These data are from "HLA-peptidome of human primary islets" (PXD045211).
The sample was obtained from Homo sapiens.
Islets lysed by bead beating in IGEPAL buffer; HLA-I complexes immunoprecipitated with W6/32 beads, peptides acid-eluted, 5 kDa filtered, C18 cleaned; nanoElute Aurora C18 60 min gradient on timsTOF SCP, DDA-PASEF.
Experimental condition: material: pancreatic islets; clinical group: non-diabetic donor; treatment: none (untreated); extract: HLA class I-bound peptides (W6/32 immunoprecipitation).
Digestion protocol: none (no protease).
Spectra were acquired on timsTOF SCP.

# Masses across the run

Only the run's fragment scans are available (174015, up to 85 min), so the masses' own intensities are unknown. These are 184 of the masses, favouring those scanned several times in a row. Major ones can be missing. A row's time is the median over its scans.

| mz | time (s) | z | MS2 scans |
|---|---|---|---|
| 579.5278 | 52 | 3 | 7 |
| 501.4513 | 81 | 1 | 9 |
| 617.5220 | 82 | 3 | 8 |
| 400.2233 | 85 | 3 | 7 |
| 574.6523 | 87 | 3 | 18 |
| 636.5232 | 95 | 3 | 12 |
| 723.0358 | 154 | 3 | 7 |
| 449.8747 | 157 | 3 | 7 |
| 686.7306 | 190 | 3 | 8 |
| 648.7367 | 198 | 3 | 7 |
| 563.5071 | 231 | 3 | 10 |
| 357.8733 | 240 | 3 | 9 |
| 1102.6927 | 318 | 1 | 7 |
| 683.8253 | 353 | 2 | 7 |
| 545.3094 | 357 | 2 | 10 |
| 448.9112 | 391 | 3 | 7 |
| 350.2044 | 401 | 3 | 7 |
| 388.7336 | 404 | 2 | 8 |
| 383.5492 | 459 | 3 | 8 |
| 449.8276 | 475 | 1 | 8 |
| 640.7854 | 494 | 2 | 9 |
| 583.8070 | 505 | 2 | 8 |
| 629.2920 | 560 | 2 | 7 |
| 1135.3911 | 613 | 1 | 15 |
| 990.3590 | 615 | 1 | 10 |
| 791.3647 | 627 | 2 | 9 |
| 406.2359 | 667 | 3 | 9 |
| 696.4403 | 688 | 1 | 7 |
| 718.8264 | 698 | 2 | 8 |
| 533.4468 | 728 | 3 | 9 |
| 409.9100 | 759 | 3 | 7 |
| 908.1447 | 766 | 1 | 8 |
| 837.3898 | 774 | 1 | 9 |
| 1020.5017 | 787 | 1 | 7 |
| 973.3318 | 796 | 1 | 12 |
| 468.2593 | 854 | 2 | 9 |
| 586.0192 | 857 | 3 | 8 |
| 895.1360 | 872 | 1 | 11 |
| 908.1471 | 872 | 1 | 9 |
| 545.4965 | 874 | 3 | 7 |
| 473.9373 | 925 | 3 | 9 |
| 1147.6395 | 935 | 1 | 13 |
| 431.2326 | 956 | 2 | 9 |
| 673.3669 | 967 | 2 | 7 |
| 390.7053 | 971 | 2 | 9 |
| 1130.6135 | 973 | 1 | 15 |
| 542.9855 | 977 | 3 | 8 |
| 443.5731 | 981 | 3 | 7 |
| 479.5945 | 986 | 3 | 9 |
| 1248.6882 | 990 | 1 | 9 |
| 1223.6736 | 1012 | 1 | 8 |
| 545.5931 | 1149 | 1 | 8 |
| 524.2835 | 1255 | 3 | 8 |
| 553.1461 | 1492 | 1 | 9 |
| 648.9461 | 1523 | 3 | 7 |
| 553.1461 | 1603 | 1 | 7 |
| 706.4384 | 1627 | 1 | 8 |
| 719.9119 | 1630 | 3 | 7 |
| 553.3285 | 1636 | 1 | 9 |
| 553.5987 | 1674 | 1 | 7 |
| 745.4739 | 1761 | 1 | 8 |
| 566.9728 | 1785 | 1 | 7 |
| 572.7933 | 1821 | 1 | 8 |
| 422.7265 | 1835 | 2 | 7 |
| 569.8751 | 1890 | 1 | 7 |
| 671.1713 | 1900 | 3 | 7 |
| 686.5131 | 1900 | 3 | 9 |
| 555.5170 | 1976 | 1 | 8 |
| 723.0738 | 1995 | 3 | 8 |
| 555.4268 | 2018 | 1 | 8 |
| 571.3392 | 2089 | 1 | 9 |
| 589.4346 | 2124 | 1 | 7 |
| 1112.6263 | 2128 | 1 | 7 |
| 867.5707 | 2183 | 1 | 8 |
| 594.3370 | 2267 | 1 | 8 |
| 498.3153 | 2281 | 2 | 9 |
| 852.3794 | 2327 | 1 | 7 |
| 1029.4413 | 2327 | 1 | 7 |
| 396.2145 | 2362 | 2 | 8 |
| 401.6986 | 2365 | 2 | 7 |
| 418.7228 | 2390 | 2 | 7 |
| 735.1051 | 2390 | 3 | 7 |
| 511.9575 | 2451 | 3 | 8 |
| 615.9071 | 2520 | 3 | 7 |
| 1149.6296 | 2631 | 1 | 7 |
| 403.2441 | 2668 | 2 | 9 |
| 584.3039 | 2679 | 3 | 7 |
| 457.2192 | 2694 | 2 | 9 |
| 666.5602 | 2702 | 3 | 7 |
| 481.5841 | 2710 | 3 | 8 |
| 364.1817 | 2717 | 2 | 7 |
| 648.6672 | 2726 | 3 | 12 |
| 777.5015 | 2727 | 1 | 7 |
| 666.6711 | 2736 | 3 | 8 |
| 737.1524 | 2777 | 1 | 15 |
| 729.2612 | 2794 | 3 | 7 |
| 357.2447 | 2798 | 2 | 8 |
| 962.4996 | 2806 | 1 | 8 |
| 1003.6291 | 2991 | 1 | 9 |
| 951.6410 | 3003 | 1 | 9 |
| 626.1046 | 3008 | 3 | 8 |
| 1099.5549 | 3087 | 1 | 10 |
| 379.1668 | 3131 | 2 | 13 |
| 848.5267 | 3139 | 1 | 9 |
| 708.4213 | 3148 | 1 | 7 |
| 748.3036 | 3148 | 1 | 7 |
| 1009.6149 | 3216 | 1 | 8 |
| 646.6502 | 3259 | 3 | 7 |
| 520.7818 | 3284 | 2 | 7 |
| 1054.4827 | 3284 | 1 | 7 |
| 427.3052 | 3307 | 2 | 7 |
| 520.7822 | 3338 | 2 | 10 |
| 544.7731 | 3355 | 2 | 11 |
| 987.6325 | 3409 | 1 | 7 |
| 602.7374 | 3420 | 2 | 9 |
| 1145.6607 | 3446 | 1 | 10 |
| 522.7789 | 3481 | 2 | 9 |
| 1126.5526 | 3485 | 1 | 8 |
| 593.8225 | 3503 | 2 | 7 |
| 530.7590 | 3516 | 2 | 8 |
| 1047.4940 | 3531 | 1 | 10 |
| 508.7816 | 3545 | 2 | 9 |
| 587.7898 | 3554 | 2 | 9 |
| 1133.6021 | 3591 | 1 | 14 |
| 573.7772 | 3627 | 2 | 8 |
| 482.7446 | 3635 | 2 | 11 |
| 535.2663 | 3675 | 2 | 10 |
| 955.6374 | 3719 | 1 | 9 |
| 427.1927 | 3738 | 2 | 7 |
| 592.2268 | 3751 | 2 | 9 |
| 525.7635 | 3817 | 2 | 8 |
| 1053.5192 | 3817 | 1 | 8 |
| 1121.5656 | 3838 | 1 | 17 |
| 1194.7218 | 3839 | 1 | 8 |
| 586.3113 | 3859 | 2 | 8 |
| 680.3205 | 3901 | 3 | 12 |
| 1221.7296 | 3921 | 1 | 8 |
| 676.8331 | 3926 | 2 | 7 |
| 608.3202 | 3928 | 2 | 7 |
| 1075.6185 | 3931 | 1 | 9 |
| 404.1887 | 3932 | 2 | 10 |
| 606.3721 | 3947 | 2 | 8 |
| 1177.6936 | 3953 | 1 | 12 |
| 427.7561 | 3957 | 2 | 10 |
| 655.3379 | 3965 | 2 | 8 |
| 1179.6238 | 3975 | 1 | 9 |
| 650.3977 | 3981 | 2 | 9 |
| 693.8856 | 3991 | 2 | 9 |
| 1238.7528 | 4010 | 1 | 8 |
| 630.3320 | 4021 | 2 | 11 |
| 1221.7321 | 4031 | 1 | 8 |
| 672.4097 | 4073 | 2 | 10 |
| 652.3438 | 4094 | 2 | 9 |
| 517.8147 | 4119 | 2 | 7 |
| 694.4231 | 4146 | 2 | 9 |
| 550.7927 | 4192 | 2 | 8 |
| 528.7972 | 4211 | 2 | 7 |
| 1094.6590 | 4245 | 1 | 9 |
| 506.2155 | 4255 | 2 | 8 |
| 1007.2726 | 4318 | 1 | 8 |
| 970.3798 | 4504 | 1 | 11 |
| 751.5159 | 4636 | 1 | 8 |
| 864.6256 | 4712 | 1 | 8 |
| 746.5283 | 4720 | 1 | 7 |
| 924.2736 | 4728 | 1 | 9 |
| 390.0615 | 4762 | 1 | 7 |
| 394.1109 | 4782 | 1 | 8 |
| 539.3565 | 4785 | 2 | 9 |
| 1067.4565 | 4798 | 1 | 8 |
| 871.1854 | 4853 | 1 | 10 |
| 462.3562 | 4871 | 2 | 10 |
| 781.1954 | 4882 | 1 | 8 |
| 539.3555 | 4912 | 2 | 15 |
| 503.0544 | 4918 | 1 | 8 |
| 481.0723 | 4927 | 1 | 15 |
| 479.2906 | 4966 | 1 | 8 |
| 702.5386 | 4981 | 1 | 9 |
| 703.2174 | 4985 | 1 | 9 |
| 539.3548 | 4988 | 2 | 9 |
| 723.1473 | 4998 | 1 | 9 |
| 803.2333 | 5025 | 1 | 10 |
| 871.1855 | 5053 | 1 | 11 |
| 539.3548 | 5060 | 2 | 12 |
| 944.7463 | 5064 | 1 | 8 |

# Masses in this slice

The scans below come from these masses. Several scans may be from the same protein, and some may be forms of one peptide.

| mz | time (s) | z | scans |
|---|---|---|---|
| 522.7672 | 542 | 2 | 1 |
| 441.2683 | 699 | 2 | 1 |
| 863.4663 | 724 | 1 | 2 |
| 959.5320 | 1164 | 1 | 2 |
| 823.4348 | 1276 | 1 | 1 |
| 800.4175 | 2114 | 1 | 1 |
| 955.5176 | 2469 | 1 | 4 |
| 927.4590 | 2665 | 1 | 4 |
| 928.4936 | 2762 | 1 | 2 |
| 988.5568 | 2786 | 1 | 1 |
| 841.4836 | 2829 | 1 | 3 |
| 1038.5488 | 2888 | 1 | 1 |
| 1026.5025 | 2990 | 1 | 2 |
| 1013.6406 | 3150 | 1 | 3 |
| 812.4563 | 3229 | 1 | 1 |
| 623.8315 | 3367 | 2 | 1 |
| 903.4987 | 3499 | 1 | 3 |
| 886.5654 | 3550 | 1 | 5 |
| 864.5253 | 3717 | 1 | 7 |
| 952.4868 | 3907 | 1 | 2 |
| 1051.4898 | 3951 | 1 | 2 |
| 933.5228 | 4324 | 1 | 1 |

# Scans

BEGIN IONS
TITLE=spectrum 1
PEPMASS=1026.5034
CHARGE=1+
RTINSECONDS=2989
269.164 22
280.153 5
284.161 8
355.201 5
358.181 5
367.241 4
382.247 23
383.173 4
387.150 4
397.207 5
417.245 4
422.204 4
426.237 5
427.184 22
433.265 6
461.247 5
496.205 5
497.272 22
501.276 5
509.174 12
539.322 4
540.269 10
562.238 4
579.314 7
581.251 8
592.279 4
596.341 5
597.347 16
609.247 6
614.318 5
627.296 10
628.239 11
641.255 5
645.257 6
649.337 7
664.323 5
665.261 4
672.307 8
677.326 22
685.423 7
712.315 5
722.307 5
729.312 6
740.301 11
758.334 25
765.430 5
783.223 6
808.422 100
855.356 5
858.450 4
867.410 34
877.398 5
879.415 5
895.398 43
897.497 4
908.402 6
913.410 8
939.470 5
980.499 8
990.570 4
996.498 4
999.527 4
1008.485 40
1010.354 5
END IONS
Leading candidate: SMPDVDLHL
Confidence in the match: 0.99
Source protein: Neuroblast differentiation-associated protein AHNAK (AHNAK, Q09666)
Identified fragments:
y7	808.422
b8	895.398
precursor-H2O	1008.485
a8	867.410
b7	758.334
y3	382.247
int PDVDLH	677.326
y2	269.164
int PDVD	427.184
y4	497.272
int PDVDL	540.269
b6	645.257
y8	939.470
y5	596.341
b8-H2O	877.398

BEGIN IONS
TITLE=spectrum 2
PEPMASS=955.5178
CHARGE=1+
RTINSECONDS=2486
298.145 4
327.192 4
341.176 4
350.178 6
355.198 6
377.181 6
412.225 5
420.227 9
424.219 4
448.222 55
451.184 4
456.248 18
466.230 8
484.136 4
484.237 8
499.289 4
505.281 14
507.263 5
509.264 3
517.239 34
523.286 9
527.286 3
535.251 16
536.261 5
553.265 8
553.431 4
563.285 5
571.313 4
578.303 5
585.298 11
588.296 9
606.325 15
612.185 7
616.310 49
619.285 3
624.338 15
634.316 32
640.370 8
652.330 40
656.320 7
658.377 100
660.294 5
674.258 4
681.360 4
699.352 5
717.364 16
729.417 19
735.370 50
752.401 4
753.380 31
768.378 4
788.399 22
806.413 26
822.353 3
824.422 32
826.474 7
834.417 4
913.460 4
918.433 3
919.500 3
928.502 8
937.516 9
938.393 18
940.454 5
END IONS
Leading candidate: EPAPASVTAL
Confidence in the match: 0.99
Source protein: Heat shock factor protein 1 (HSF1, Q00613)
Identified fragments:
y7	658.377
b5-H2O	448.222
b8-H2O	735.370
b7	652.330
b7-H2O	634.316
b9	824.422
b8	753.380
b9-H2O	806.413
y8	729.417
int PASVT	456.248
b6-H2O	535.251
a7	624.338
precursor-H2O	937.516
int PAPASV	523.286
b5	466.230
y7-H2O	640.370
b6	553.265
y9	826.474
int PASV	355.198
b6-H2O iso1	536.261
int PAPAS	424.219
b3	298.145
int PASVTA	527.286

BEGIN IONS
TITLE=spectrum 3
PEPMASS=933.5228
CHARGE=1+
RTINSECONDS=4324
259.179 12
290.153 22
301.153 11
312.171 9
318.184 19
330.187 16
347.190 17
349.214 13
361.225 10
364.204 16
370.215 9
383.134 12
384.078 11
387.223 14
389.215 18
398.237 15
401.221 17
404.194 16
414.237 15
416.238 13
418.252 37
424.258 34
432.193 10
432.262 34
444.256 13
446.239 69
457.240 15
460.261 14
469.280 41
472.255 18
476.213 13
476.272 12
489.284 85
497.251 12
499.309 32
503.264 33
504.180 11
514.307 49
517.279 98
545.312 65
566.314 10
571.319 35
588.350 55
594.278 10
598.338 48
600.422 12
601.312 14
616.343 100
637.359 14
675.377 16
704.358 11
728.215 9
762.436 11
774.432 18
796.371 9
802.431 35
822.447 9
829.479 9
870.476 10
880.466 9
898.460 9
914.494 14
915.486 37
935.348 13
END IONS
Leading candidate: GLFAAGVWL
Confidence in the match: 0.99
Source protein: Mitochondrial import receptor subunit TOM6 homolog (TOMM6, Q96B49)
Identified fragments:
b7	616.343
b6	517.279
a6	489.284
y5	545.312
a7	588.350
b7-H2O	598.338
b8	802.431
a5	432.262
int FAA	290.153
b3	318.184
a8	774.432
b4	389.215
b5	460.261
a4	361.225

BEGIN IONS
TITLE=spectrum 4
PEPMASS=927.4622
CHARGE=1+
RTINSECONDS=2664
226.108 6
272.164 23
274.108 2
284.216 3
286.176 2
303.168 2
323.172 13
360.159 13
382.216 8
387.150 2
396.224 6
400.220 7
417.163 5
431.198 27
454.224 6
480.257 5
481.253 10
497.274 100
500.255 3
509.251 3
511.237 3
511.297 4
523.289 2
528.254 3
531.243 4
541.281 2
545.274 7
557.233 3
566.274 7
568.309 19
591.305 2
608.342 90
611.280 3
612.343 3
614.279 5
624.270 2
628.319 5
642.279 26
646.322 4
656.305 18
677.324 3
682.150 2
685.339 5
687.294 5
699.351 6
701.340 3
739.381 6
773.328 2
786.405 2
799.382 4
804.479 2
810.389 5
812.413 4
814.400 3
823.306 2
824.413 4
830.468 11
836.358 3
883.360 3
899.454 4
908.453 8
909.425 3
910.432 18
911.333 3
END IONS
Leading candidate: DLMAPQPGV
Confidence in the match: 0.99
Source protein: Mitochondrial import receptor subunit TOM6 homolog (TOMM6, Q96B49)
Identified fragments:
y5	497.274
b4	431.198
y3	272.164
y6	568.309
precursor-NH3	910.432
b6	656.305
b3	360.159
int PQP	323.172
y4	400.220
y7	699.351
a6	628.319
b8	810.389
b5	528.254
a5	500.255

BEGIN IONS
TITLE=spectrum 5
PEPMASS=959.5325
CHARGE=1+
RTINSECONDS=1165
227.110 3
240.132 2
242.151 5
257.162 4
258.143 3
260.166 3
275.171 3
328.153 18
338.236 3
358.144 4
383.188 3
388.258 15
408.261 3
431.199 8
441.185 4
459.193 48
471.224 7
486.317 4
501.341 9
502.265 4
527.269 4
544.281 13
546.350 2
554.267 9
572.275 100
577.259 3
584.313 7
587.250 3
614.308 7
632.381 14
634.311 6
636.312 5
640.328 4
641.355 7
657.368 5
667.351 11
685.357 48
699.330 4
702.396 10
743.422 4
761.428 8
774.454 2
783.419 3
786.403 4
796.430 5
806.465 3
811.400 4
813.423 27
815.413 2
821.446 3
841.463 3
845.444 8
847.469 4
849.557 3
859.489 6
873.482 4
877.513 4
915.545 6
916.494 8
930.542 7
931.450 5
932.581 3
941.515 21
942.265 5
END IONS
Leading candidate: TPEMIIQK
Confidence in the match: 0.99
Source protein: Neuroblast differentiation-associated protein AHNAK (AHNAK, Q09666)
Identified fragments:
b5	572.275
b4	459.193
b6	685.357
b7	813.423
precursor-H2O	941.515
b3	328.153
y3	388.258
y5	632.381
a5	544.281
b6-H2O	667.351
y4	501.341
b5-H2O	554.267
y6	761.428
a4	431.199
int PEMII	584.313
int PEMI	471.224
a6	657.368
int IQ	242.151
y2-H2O	257.162
b4-H2O	441.185
y6-H2O	743.422
int PEM	358.144
y2	275.171
y7-NH3	841.463

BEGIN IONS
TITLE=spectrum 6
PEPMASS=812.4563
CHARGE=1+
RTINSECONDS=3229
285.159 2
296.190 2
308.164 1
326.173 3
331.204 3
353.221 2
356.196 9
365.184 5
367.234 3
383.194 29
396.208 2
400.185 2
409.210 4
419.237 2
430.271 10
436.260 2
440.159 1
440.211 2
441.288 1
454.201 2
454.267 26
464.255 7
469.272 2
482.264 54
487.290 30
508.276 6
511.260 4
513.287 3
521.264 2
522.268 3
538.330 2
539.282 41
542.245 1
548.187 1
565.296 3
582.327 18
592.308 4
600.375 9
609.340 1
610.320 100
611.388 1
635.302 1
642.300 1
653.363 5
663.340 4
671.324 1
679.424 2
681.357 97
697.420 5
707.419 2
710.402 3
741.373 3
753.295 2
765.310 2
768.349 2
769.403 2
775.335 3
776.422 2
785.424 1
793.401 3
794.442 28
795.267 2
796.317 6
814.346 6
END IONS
Leading candidate: DPLGVGAAL
Confidence in the match: 0.99
Source protein: Uridine diphosphate glucose pyrophosphatase NUDT22 (NUDT22, Q9BRQ3)
Identified fragments:
b7	610.320
b8	681.357
b5	482.264
b6	539.282
y6	487.290
b4	383.194
precursor-H2O	794.442
a5	454.267
a7	582.327
y5	430.271
y7	600.375
b5-H2O	464.255
a8	653.363
y8	697.420
b4-H2O	365.184
b7-H2O	592.308
b8-H2O	663.340
y4	331.204
b3	326.173
int PLGV	367.234
int GVGA	285.159
b6-H2O	521.264

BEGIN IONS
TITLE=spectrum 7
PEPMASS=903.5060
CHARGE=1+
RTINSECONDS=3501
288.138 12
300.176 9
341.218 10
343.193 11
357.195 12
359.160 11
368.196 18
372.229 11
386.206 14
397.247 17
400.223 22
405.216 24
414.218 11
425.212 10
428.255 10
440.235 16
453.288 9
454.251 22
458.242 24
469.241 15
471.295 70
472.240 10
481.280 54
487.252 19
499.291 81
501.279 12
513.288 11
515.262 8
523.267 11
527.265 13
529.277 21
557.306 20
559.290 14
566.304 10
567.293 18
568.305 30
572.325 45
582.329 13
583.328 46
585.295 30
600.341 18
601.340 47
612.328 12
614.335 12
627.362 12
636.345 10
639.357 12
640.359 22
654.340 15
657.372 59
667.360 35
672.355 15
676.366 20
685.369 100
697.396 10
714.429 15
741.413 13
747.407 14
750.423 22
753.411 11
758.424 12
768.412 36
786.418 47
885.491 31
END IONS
Leading candidate: GVATGLWTV
Confidence in the match: 0.99
Source protein: Dymeclin (DYM, Q7RTS9)
Identified fragments:
b7	685.369
b6	499.291
a6	471.295
a7	657.372
b6-H2O	481.280
b8	786.418
b8-H2O	768.412
b7-H2O	667.360
precursor-H2O	885.491
y3	405.216
int TGLW	458.242
y6	676.366
y5-H2O	557.306
b5-H2O	368.196
y7	747.407
b5	386.206
int GLW	357.195
a8	758.424

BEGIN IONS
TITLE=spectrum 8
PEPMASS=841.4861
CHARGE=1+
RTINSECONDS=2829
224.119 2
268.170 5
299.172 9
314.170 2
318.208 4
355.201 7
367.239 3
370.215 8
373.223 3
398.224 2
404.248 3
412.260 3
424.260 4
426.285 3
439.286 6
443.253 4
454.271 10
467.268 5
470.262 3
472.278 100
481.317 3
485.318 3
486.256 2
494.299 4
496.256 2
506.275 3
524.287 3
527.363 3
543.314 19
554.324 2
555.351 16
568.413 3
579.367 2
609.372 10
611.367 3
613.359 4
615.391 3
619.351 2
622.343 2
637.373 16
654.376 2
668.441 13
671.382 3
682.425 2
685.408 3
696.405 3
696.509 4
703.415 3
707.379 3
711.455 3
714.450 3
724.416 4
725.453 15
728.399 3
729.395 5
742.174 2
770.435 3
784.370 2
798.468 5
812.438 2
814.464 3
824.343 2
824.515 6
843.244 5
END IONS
Leading candidate: GLQAPGLSV
Confidence in the match: 0.99
Source protein: Neuroblast differentiation-associated protein AHNAK (AHNAK, Q09666)
Identified fragments:
y5	472.278
y6	543.314
b7	637.373
a7	609.372
y5-H2O	454.271
b3	299.172
b4	370.215
int PGLS	355.201
int PGL	268.170
b5	467.268
b8	724.416
y3	318.208
y7	671.382
a8	696.405
b6	524.287
b6-H2O	506.275
b8-NH3	707.379
y7-NH3	654.376
b7-H2O	619.351

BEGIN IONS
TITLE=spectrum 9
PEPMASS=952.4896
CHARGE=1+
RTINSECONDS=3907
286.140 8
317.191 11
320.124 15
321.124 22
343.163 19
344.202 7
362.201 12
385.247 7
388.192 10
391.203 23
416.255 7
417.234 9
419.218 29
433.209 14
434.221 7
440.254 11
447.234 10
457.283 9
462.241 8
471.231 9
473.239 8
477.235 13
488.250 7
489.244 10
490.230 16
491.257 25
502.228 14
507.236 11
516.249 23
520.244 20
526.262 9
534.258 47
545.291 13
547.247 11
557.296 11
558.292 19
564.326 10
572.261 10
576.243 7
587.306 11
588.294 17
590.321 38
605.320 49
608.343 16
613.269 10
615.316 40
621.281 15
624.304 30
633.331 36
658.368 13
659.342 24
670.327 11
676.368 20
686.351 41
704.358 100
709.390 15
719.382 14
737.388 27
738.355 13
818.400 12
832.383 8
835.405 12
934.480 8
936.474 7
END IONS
Leading candidate: TLFGDVAMV
Confidence in the match: 0.99
Source protein: Tyrosine-protein kinase BAZ1B (BAZ1B, Q9UIG0)
Identified fragments:
b7	704.358
b5	534.258
b7-H2O	686.351
b6-H2O	615.316
b6	633.331
b4	419.218
b5-H2O	516.249
a7	676.368
int GDVA	343.163
int FGD	320.124
int LFGD	433.209
y7	738.355
b3	362.201
b8	835.405
int DVA	286.140
precursor-H2O	934.480

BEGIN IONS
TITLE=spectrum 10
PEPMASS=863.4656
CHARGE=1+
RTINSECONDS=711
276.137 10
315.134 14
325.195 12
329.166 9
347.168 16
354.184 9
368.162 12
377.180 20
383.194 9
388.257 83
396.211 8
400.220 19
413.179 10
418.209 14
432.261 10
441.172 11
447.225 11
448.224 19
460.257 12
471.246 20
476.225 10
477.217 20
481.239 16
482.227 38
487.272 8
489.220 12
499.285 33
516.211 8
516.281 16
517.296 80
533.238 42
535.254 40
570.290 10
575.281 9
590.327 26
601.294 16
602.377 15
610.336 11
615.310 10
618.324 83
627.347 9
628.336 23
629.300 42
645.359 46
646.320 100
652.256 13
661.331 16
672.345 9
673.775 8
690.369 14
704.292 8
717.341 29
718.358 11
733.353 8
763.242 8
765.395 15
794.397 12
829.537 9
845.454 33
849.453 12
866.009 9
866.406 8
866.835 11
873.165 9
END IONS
Leading candidate: AFQEGIAK
Confidence in the match: 0.99
Source protein: Tyrosine-protein kinase BAZ1B (BAZ1B, Q9UIG0)
Identified fragments:
b6	646.320
y4	388.257
a6	618.324
y5	517.296
y6	645.359
b6-NH3	629.300
b5	533.238
precursor-H2O	845.454
y5-H2O	499.285
b7	717.341
y6-NH3	628.336
a4	448.224
b3	347.168
int QEG	315.134
int FQ	276.137
b4	476.225
y6-H2O	627.347
b5-NH3	516.211

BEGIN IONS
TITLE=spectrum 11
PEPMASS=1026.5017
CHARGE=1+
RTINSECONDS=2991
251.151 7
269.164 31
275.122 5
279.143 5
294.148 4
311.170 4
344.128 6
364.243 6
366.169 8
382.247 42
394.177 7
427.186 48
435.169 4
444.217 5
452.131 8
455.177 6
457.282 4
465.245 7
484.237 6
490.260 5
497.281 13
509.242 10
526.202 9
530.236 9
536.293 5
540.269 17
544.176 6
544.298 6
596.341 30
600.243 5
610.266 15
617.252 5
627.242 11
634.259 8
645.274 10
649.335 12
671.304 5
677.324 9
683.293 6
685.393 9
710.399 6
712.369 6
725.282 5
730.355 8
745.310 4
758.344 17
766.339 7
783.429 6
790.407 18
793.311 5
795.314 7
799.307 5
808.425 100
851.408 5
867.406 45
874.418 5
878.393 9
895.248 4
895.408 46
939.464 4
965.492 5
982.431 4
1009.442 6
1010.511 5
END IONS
Same precursor as scan 1 and at about the same time. Recurring here: scan 1's b7, b8, y2, y3, y4, y5, y7 and y8.
Leading candidate: SMPDVDLHL
Confidence in the match: 0.99
Source protein: Neuroblast differentiation-associated protein AHNAK (AHNAK, Q09666)
Identified fragments:
y7	808.425
int PDVD	427.186
b8	895.408
a8	867.406
y3	382.247
y2	269.164
y5	596.341
y7-H2O	790.407
int PDVDL	540.269
b7	758.344
y4	497.281
b6-H2O	627.242
b6	645.274
b5	530.236
int PDVDLH	677.324
a7	730.355
y2-H2O	251.151
int VDLH	465.245
int MPD	344.128
y3-H2O	364.243
y8	939.464

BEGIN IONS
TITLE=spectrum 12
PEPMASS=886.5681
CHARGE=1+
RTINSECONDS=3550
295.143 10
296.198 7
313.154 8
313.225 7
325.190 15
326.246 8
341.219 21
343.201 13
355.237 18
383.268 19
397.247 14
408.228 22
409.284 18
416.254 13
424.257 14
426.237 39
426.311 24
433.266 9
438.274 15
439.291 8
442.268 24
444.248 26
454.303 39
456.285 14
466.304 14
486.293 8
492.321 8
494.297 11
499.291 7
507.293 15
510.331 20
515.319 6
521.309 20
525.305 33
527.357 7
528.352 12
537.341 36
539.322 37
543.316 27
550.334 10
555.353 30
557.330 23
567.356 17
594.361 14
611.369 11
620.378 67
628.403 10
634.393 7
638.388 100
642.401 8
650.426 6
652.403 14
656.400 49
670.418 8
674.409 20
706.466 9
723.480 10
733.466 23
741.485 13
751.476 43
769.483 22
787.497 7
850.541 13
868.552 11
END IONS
Leading candidate: VLLGATTLV
Confidence in the match: 0.95
Source protein: Interferon alpha/beta receptor 1 (IFNAR1, P17181)
Identified fragments:
b7-H2O	638.388
b7	656.400
b8-H2O	751.476
b5	454.303
b6-H2O	537.341
b6	555.353
y6-H2O	543.316
a5	426.311
b8	769.483
y7	674.409
b4	383.268
int LLGA	355.237
a8	741.485
int LGAT	343.201
precursor-H2O	868.552
a7	628.403
y4	433.266
b3	326.246
y5-H2O	486.293
a6	527.357
y8	787.497

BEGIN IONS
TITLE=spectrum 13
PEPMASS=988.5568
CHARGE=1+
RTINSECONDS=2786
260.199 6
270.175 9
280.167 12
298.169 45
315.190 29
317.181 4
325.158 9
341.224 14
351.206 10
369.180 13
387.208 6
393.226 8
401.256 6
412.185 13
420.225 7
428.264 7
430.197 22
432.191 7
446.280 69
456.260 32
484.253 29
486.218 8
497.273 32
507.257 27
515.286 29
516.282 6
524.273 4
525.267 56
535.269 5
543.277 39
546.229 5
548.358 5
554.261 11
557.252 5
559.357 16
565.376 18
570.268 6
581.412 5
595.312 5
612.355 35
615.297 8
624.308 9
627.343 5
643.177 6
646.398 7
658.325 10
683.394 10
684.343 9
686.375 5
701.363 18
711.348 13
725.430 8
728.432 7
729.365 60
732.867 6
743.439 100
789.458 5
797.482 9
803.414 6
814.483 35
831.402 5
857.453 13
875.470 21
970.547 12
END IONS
Leading candidate: SSAPSLWKI
Confidence in the match: 0.99
Source protein: Kelch repeat and BTB domain-containing protein 4 (KBTBD4, Q9NVX7)
Identified fragments:
y6	743.439
y3	446.280
b7	729.365
b6-H2O	525.267
b6	543.277
y7	814.483
int PSLWK	612.355
int PSLW	484.253
a6	515.286
b5	430.197
a7	701.363
y4	559.357
b7-H2O	711.348
b8	857.453
b5-H2O	412.185
precursor-H2O	970.547
b4-H2O	325.158
y6-H2O	725.430
y5	646.398
y3-H2O	428.264
a6 iso1	516.282
y2	260.199
int SLW	387.208

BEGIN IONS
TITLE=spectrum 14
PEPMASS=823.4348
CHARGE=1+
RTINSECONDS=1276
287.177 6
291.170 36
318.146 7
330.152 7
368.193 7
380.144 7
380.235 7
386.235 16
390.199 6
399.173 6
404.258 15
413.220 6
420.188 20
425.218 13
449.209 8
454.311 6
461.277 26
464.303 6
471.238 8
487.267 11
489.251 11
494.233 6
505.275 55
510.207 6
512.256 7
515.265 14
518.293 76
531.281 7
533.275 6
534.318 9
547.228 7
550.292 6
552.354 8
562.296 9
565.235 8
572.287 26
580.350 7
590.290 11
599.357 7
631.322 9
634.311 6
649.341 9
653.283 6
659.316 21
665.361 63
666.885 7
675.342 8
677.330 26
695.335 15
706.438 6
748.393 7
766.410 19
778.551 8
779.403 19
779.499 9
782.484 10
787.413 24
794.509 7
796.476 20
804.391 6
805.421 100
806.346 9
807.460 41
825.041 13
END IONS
Leading candidate: GTFGGLGSK
Confidence in the match: 0.99
Source protein: Neuroblast differentiation-associated protein AHNAK (AHNAK, Q09666)
Identified fragments:
precursor-H2O	805.421
y6	518.293
y7	665.361
a6	505.275
y3	291.170
y5	461.277
b7-H2O	572.287
b8	677.330
b8-H2O	659.316
b5	420.188
y8	766.410
y4-H2O	386.235
y4	404.258
b6-H2O	515.265
b7	590.290
a8	649.341
a7	562.296
y8-H2O	748.393
b6	533.275

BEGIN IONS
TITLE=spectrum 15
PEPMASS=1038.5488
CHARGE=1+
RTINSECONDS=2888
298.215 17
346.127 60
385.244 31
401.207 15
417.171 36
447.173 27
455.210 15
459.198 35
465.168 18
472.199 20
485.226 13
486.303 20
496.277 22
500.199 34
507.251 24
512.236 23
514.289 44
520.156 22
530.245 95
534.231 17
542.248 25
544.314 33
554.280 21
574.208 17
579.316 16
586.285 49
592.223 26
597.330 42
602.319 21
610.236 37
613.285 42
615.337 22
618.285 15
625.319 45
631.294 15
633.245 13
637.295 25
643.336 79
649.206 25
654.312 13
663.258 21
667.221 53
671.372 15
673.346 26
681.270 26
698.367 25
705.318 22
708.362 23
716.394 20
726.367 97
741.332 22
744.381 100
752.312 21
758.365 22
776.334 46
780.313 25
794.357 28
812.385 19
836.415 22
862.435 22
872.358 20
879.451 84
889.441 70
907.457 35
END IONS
Leading candidate: ILASEETYL
Confidence in the match: 0.99
Source protein: Breakpoint cluster region protein (BCR, P11274)
Identified fragments:
b7	744.381
b7-H2O	726.367
a8	879.451
b6	643.336
b8-H2O	889.441
int SEE	346.127
b6-H2O	625.319
b5	514.289
int ASEE	417.171
b8	907.457
b4	385.244
y7-H2O	794.357
int SEET	447.173
y4-H2O	507.251
y6	741.332
a6	615.337
b5-H2O	496.277
a5	486.303
a7	716.394
y7	812.385
b3	298.215
int LASE	401.207
y5	654.312

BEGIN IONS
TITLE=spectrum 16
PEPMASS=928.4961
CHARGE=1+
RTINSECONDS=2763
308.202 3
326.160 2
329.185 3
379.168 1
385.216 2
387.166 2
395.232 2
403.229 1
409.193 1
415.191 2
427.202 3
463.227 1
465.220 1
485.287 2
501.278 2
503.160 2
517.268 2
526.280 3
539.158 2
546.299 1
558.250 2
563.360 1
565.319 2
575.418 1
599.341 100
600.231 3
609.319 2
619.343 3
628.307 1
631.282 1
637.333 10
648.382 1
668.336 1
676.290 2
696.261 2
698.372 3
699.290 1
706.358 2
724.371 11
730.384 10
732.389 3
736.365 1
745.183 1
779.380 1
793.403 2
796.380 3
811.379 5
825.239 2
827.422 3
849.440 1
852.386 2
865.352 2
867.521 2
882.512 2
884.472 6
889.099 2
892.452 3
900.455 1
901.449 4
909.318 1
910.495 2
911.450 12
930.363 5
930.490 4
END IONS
Leading candidate: TPMPPISSV
Confidence in the match: 0.99
Source protein: Centromere/kinetochore protein zw10 homolog (ZW10, O43264)
Identified fragments:
y6	599.341
precursor-NH3	911.450
b7	724.371
y7	730.384
b6	637.333
y8	827.422
b4	427.202
int PPI	308.202
int PPIS	395.232
b8-H2O	793.403
b7-H2O	706.358
b4-H2O	409.193

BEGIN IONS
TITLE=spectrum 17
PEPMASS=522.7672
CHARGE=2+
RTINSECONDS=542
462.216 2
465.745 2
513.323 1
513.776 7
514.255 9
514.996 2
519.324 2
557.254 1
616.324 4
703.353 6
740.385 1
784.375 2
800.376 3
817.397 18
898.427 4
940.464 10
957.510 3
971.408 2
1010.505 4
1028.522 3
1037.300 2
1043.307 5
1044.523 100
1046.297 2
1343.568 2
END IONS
Leading candidate: NINSHFANK
Confidence in the match: 0.99
Source protein: Centromere/kinetochore protein zw10 homolog (ZW10, O43264)
Identified fragments:
precursor	1044.523
y7	817.397
precursor-NH3++	514.255
y6	703.353
b8	898.427
y5	616.324
y7-NH3	800.376
b7	784.375
y8++	465.745

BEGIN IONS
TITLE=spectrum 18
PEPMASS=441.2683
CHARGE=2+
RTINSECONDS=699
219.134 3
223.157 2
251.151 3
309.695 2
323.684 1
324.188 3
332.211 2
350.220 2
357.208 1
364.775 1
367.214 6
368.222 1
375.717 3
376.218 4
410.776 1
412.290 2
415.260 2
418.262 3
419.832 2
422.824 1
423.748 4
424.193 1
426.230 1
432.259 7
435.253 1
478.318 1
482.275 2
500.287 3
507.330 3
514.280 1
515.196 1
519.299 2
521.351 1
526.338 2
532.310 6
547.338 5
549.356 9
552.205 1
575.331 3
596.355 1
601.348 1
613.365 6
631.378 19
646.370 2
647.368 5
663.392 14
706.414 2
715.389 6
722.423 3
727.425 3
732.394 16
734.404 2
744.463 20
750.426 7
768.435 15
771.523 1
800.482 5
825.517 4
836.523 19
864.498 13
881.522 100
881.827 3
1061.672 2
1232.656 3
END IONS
Leading candidate: HLVKANSI
Confidence in the match: 0.99
Source protein: Coiled-coil domain-containing protein 25 (CCDC25, Q86WR0)
Identified fragments:
precursor	881.522
y7	744.463
y6	631.378
b6	663.392
b5	549.356
precursor-H2O++	432.259
b7	750.426
y5	532.310
y6-H2O	613.365
a7	722.423
b2	251.151
b7++	375.717
y2	219.134
a2	223.157
b3	350.220
b6-NH3	646.370
int LVKA	412.290
a5	521.351
b6-NH3++	323.684
b4	478.318

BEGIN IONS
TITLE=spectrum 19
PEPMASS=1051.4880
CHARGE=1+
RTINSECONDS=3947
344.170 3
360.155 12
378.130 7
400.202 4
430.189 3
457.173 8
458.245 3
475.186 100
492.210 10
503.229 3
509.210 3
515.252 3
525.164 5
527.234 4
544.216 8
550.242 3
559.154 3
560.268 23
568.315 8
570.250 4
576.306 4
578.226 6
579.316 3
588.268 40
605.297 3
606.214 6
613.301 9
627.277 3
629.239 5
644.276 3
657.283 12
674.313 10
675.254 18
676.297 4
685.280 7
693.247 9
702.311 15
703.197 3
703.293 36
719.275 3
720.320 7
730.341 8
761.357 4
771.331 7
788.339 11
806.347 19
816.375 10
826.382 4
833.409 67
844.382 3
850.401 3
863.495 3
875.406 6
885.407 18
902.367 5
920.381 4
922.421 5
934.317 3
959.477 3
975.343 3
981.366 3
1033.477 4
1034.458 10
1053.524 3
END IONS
Leading candidate: SMPDFDLNL
Confidence in the match: 0.99
Source protein: Neuroblast differentiation-associated protein AHNAK (AHNAK, Q09666)
Identified fragments:
int PDFD	475.186
y7	833.409
int PDFDL	588.268
b7	806.347
b6-H2O	675.254
int PDFDLN	702.311
int PDF	360.155
b7-H2O	788.339
y7-NH3	816.375
precursor-NH3	1034.458
b6	693.247
int DFD	378.130
b5	578.226
b8-H2O	902.367
b8	920.381
precursor-H2O	1033.477

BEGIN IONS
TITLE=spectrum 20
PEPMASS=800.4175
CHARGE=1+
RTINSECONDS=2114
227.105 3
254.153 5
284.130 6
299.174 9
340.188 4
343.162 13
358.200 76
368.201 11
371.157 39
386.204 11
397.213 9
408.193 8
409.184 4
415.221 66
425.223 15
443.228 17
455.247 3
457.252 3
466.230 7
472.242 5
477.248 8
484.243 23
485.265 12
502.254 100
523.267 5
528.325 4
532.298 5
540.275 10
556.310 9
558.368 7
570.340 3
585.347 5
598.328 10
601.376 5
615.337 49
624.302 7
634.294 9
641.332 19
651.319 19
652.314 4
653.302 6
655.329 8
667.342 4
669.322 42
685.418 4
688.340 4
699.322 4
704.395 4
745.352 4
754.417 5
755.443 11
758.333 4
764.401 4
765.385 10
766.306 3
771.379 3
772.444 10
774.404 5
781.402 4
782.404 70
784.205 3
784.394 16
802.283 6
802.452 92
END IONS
Leading candidate: GQISGPEI
Confidence in the match: 0.98
Source protein: Neuroblast differentiation-associated protein AHNAK (AHNAK, Q09666)
Identified fragments:
y5	502.254
y3	358.200
precursor-H2O	782.404
y4	415.221
y6	615.337
b7	669.322
int SGPE	371.157
y5-H2O	484.243
b7-H2O	651.319
a7	641.332
b5	443.228
b5-H2O	425.223
b4-H2O	368.201
b4	386.204
b6	540.275
y4-H2O	397.213
b3	299.174
int GPE	284.130
y3-H2O	340.188
b7-H2O iso1	652.314
int PE	227.105

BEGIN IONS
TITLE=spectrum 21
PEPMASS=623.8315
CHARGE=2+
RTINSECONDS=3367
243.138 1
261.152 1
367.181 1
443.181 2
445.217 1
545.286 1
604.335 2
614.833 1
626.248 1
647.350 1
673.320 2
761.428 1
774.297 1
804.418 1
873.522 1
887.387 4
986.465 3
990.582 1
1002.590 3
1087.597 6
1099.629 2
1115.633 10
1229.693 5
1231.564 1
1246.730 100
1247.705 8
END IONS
Leading candidate: no peptide assigned

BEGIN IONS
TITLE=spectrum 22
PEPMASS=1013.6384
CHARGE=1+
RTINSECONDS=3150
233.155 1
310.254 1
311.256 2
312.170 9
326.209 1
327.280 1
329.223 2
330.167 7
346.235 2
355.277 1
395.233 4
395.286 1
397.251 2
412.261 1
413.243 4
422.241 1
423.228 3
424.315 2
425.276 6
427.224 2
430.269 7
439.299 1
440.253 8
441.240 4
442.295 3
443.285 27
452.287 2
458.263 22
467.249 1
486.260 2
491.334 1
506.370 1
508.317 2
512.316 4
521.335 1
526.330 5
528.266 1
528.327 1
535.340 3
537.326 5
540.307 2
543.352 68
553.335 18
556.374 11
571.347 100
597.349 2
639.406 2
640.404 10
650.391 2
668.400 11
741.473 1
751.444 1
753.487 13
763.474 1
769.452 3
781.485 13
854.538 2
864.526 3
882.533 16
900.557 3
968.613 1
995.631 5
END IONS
Leading candidate: KLSEIPLTL
Confidence in the match: 0.99
Source protein: Tyrosine-protein kinase BAZ1B (BAZ1B, Q9UIG0)
Identified fragments:
b5	571.347
a5	543.352
y4	443.285
b4	458.263
b5-H2O	553.335
b8	882.533
b7	781.485
a7	753.487
y5	556.374
b6	668.400
a6	640.404
b4-H2O	440.253
int LSE	330.167
a4	430.269
y4-H2O	425.276
b4-NH3	441.240
b8-H2O	864.526
a8	854.538
y3	346.235
int SEIP	427.224
b3	329.223
b6-H2O	650.391
b7-H2O	763.474

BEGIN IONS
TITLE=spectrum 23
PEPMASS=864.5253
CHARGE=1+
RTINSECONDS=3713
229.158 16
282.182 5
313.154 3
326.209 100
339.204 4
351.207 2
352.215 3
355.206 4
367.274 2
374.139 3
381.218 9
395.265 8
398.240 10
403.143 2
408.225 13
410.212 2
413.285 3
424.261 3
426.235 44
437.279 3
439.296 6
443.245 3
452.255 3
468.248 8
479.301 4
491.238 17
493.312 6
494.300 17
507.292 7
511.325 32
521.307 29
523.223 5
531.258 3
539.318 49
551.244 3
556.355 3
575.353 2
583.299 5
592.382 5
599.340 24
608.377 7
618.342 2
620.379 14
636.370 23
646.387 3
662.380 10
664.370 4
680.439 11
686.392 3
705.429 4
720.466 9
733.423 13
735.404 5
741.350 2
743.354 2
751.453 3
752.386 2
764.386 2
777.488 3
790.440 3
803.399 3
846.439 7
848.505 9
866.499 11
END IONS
Leading candidate: GSPALLPPL
Confidence in the match: 0.70
Not ruled out: TPNLLPPL (prob. 0.15); PGSLALPLP (prob. 0.05)
Source protein: Uridine diphosphate glucose pyrophosphatase NUDT22 (NUDT22, Q9BRQ3), if the peptide is right
Identified fragments under the best match:
y3	326.209
b6	539.318
b5	426.235
a6	511.325
b6-H2O	521.307
b7	636.370
y2	229.158
b5-H2O	408.225
b8	733.423
a5	398.240
y7	720.466
int PALL	395.265
a7	608.377
y4	439.296
int PAL	282.182
a8	705.429
b4	313.154

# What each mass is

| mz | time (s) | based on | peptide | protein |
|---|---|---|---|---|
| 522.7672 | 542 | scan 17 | NINSHFANK | ZW10 |
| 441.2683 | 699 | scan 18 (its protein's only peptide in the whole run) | HLVKANSI | CCDC25 (rests on one peptide) |
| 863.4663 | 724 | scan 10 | AFQEGIAK | BAZ1B |
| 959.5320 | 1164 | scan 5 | TPEMIIQK | AHNAK |
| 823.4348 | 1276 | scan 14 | GTFGGLGSK | AHNAK |
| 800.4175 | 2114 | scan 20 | GQISGPEI | AHNAK |
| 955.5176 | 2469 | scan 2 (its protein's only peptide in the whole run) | EPAPASVTAL | HSF1 (rests on one peptide) |
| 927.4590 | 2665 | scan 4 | DLMAPQPGV | TOMM6 |
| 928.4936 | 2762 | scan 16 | TPMPPISSV | ZW10 |
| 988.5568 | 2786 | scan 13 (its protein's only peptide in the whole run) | SSAPSLWKI | KBTBD4 (rests on one peptide) |
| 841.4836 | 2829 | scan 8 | GLQAPGLSV | AHNAK |
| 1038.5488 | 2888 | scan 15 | ILASEETYL | BCR |
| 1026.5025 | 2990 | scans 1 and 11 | SMPDVDLHL | AHNAK |
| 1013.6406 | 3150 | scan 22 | KLSEIPLTL | BAZ1B |
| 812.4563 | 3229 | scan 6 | DPLGVGAAL | NUDT22 |
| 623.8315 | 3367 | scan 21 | unassigned | - |
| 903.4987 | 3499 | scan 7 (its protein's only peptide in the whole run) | GVATGLWTV | DYM (rests on one peptide) |
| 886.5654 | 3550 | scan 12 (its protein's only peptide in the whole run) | VLLGATTLV | IFNAR1 (rests on one peptide) |
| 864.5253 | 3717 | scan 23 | GSPALLPPL (uncertain) | NUDT22, if the peptide is right |
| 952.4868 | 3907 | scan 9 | TLFGDVAMV | BAZ1B |
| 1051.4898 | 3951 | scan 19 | SMPDFDLNL | AHNAK |
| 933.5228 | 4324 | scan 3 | GLFAAGVWL | TOMM6 |

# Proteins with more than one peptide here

- Scans 1, 5, 8, 11, 14, 19 and 20: 6 peptides of Neuroblast differentiation-associated protein AHNAK (AHNAK, Q09666). These scans cover residues 490-497, 819-827, 3672-3680, 5516-5523, 5634-5642 and 5823-5831 of its 5890 residues.
- Scans 3 and 4: 2 peptides of Mitochondrial import receptor subunit TOM6 homolog (TOMM6, Q96B49). These scans cover residues 50-58 and 66-74 of its 74 residues.
- Scans 9, 10 and 22: 3 peptides of Tyrosine-protein kinase BAZ1B (BAZ1B, Q9UIG0). These scans cover residues 605-613, 677-685 and 886-893 of its 1483 residues.
- Scans 16 and 17: 2 peptides of Centromere/kinetochore protein zw10 homolog (ZW10, O43264). These scans cover residues 219-227 and 394-402 of its 779 residues.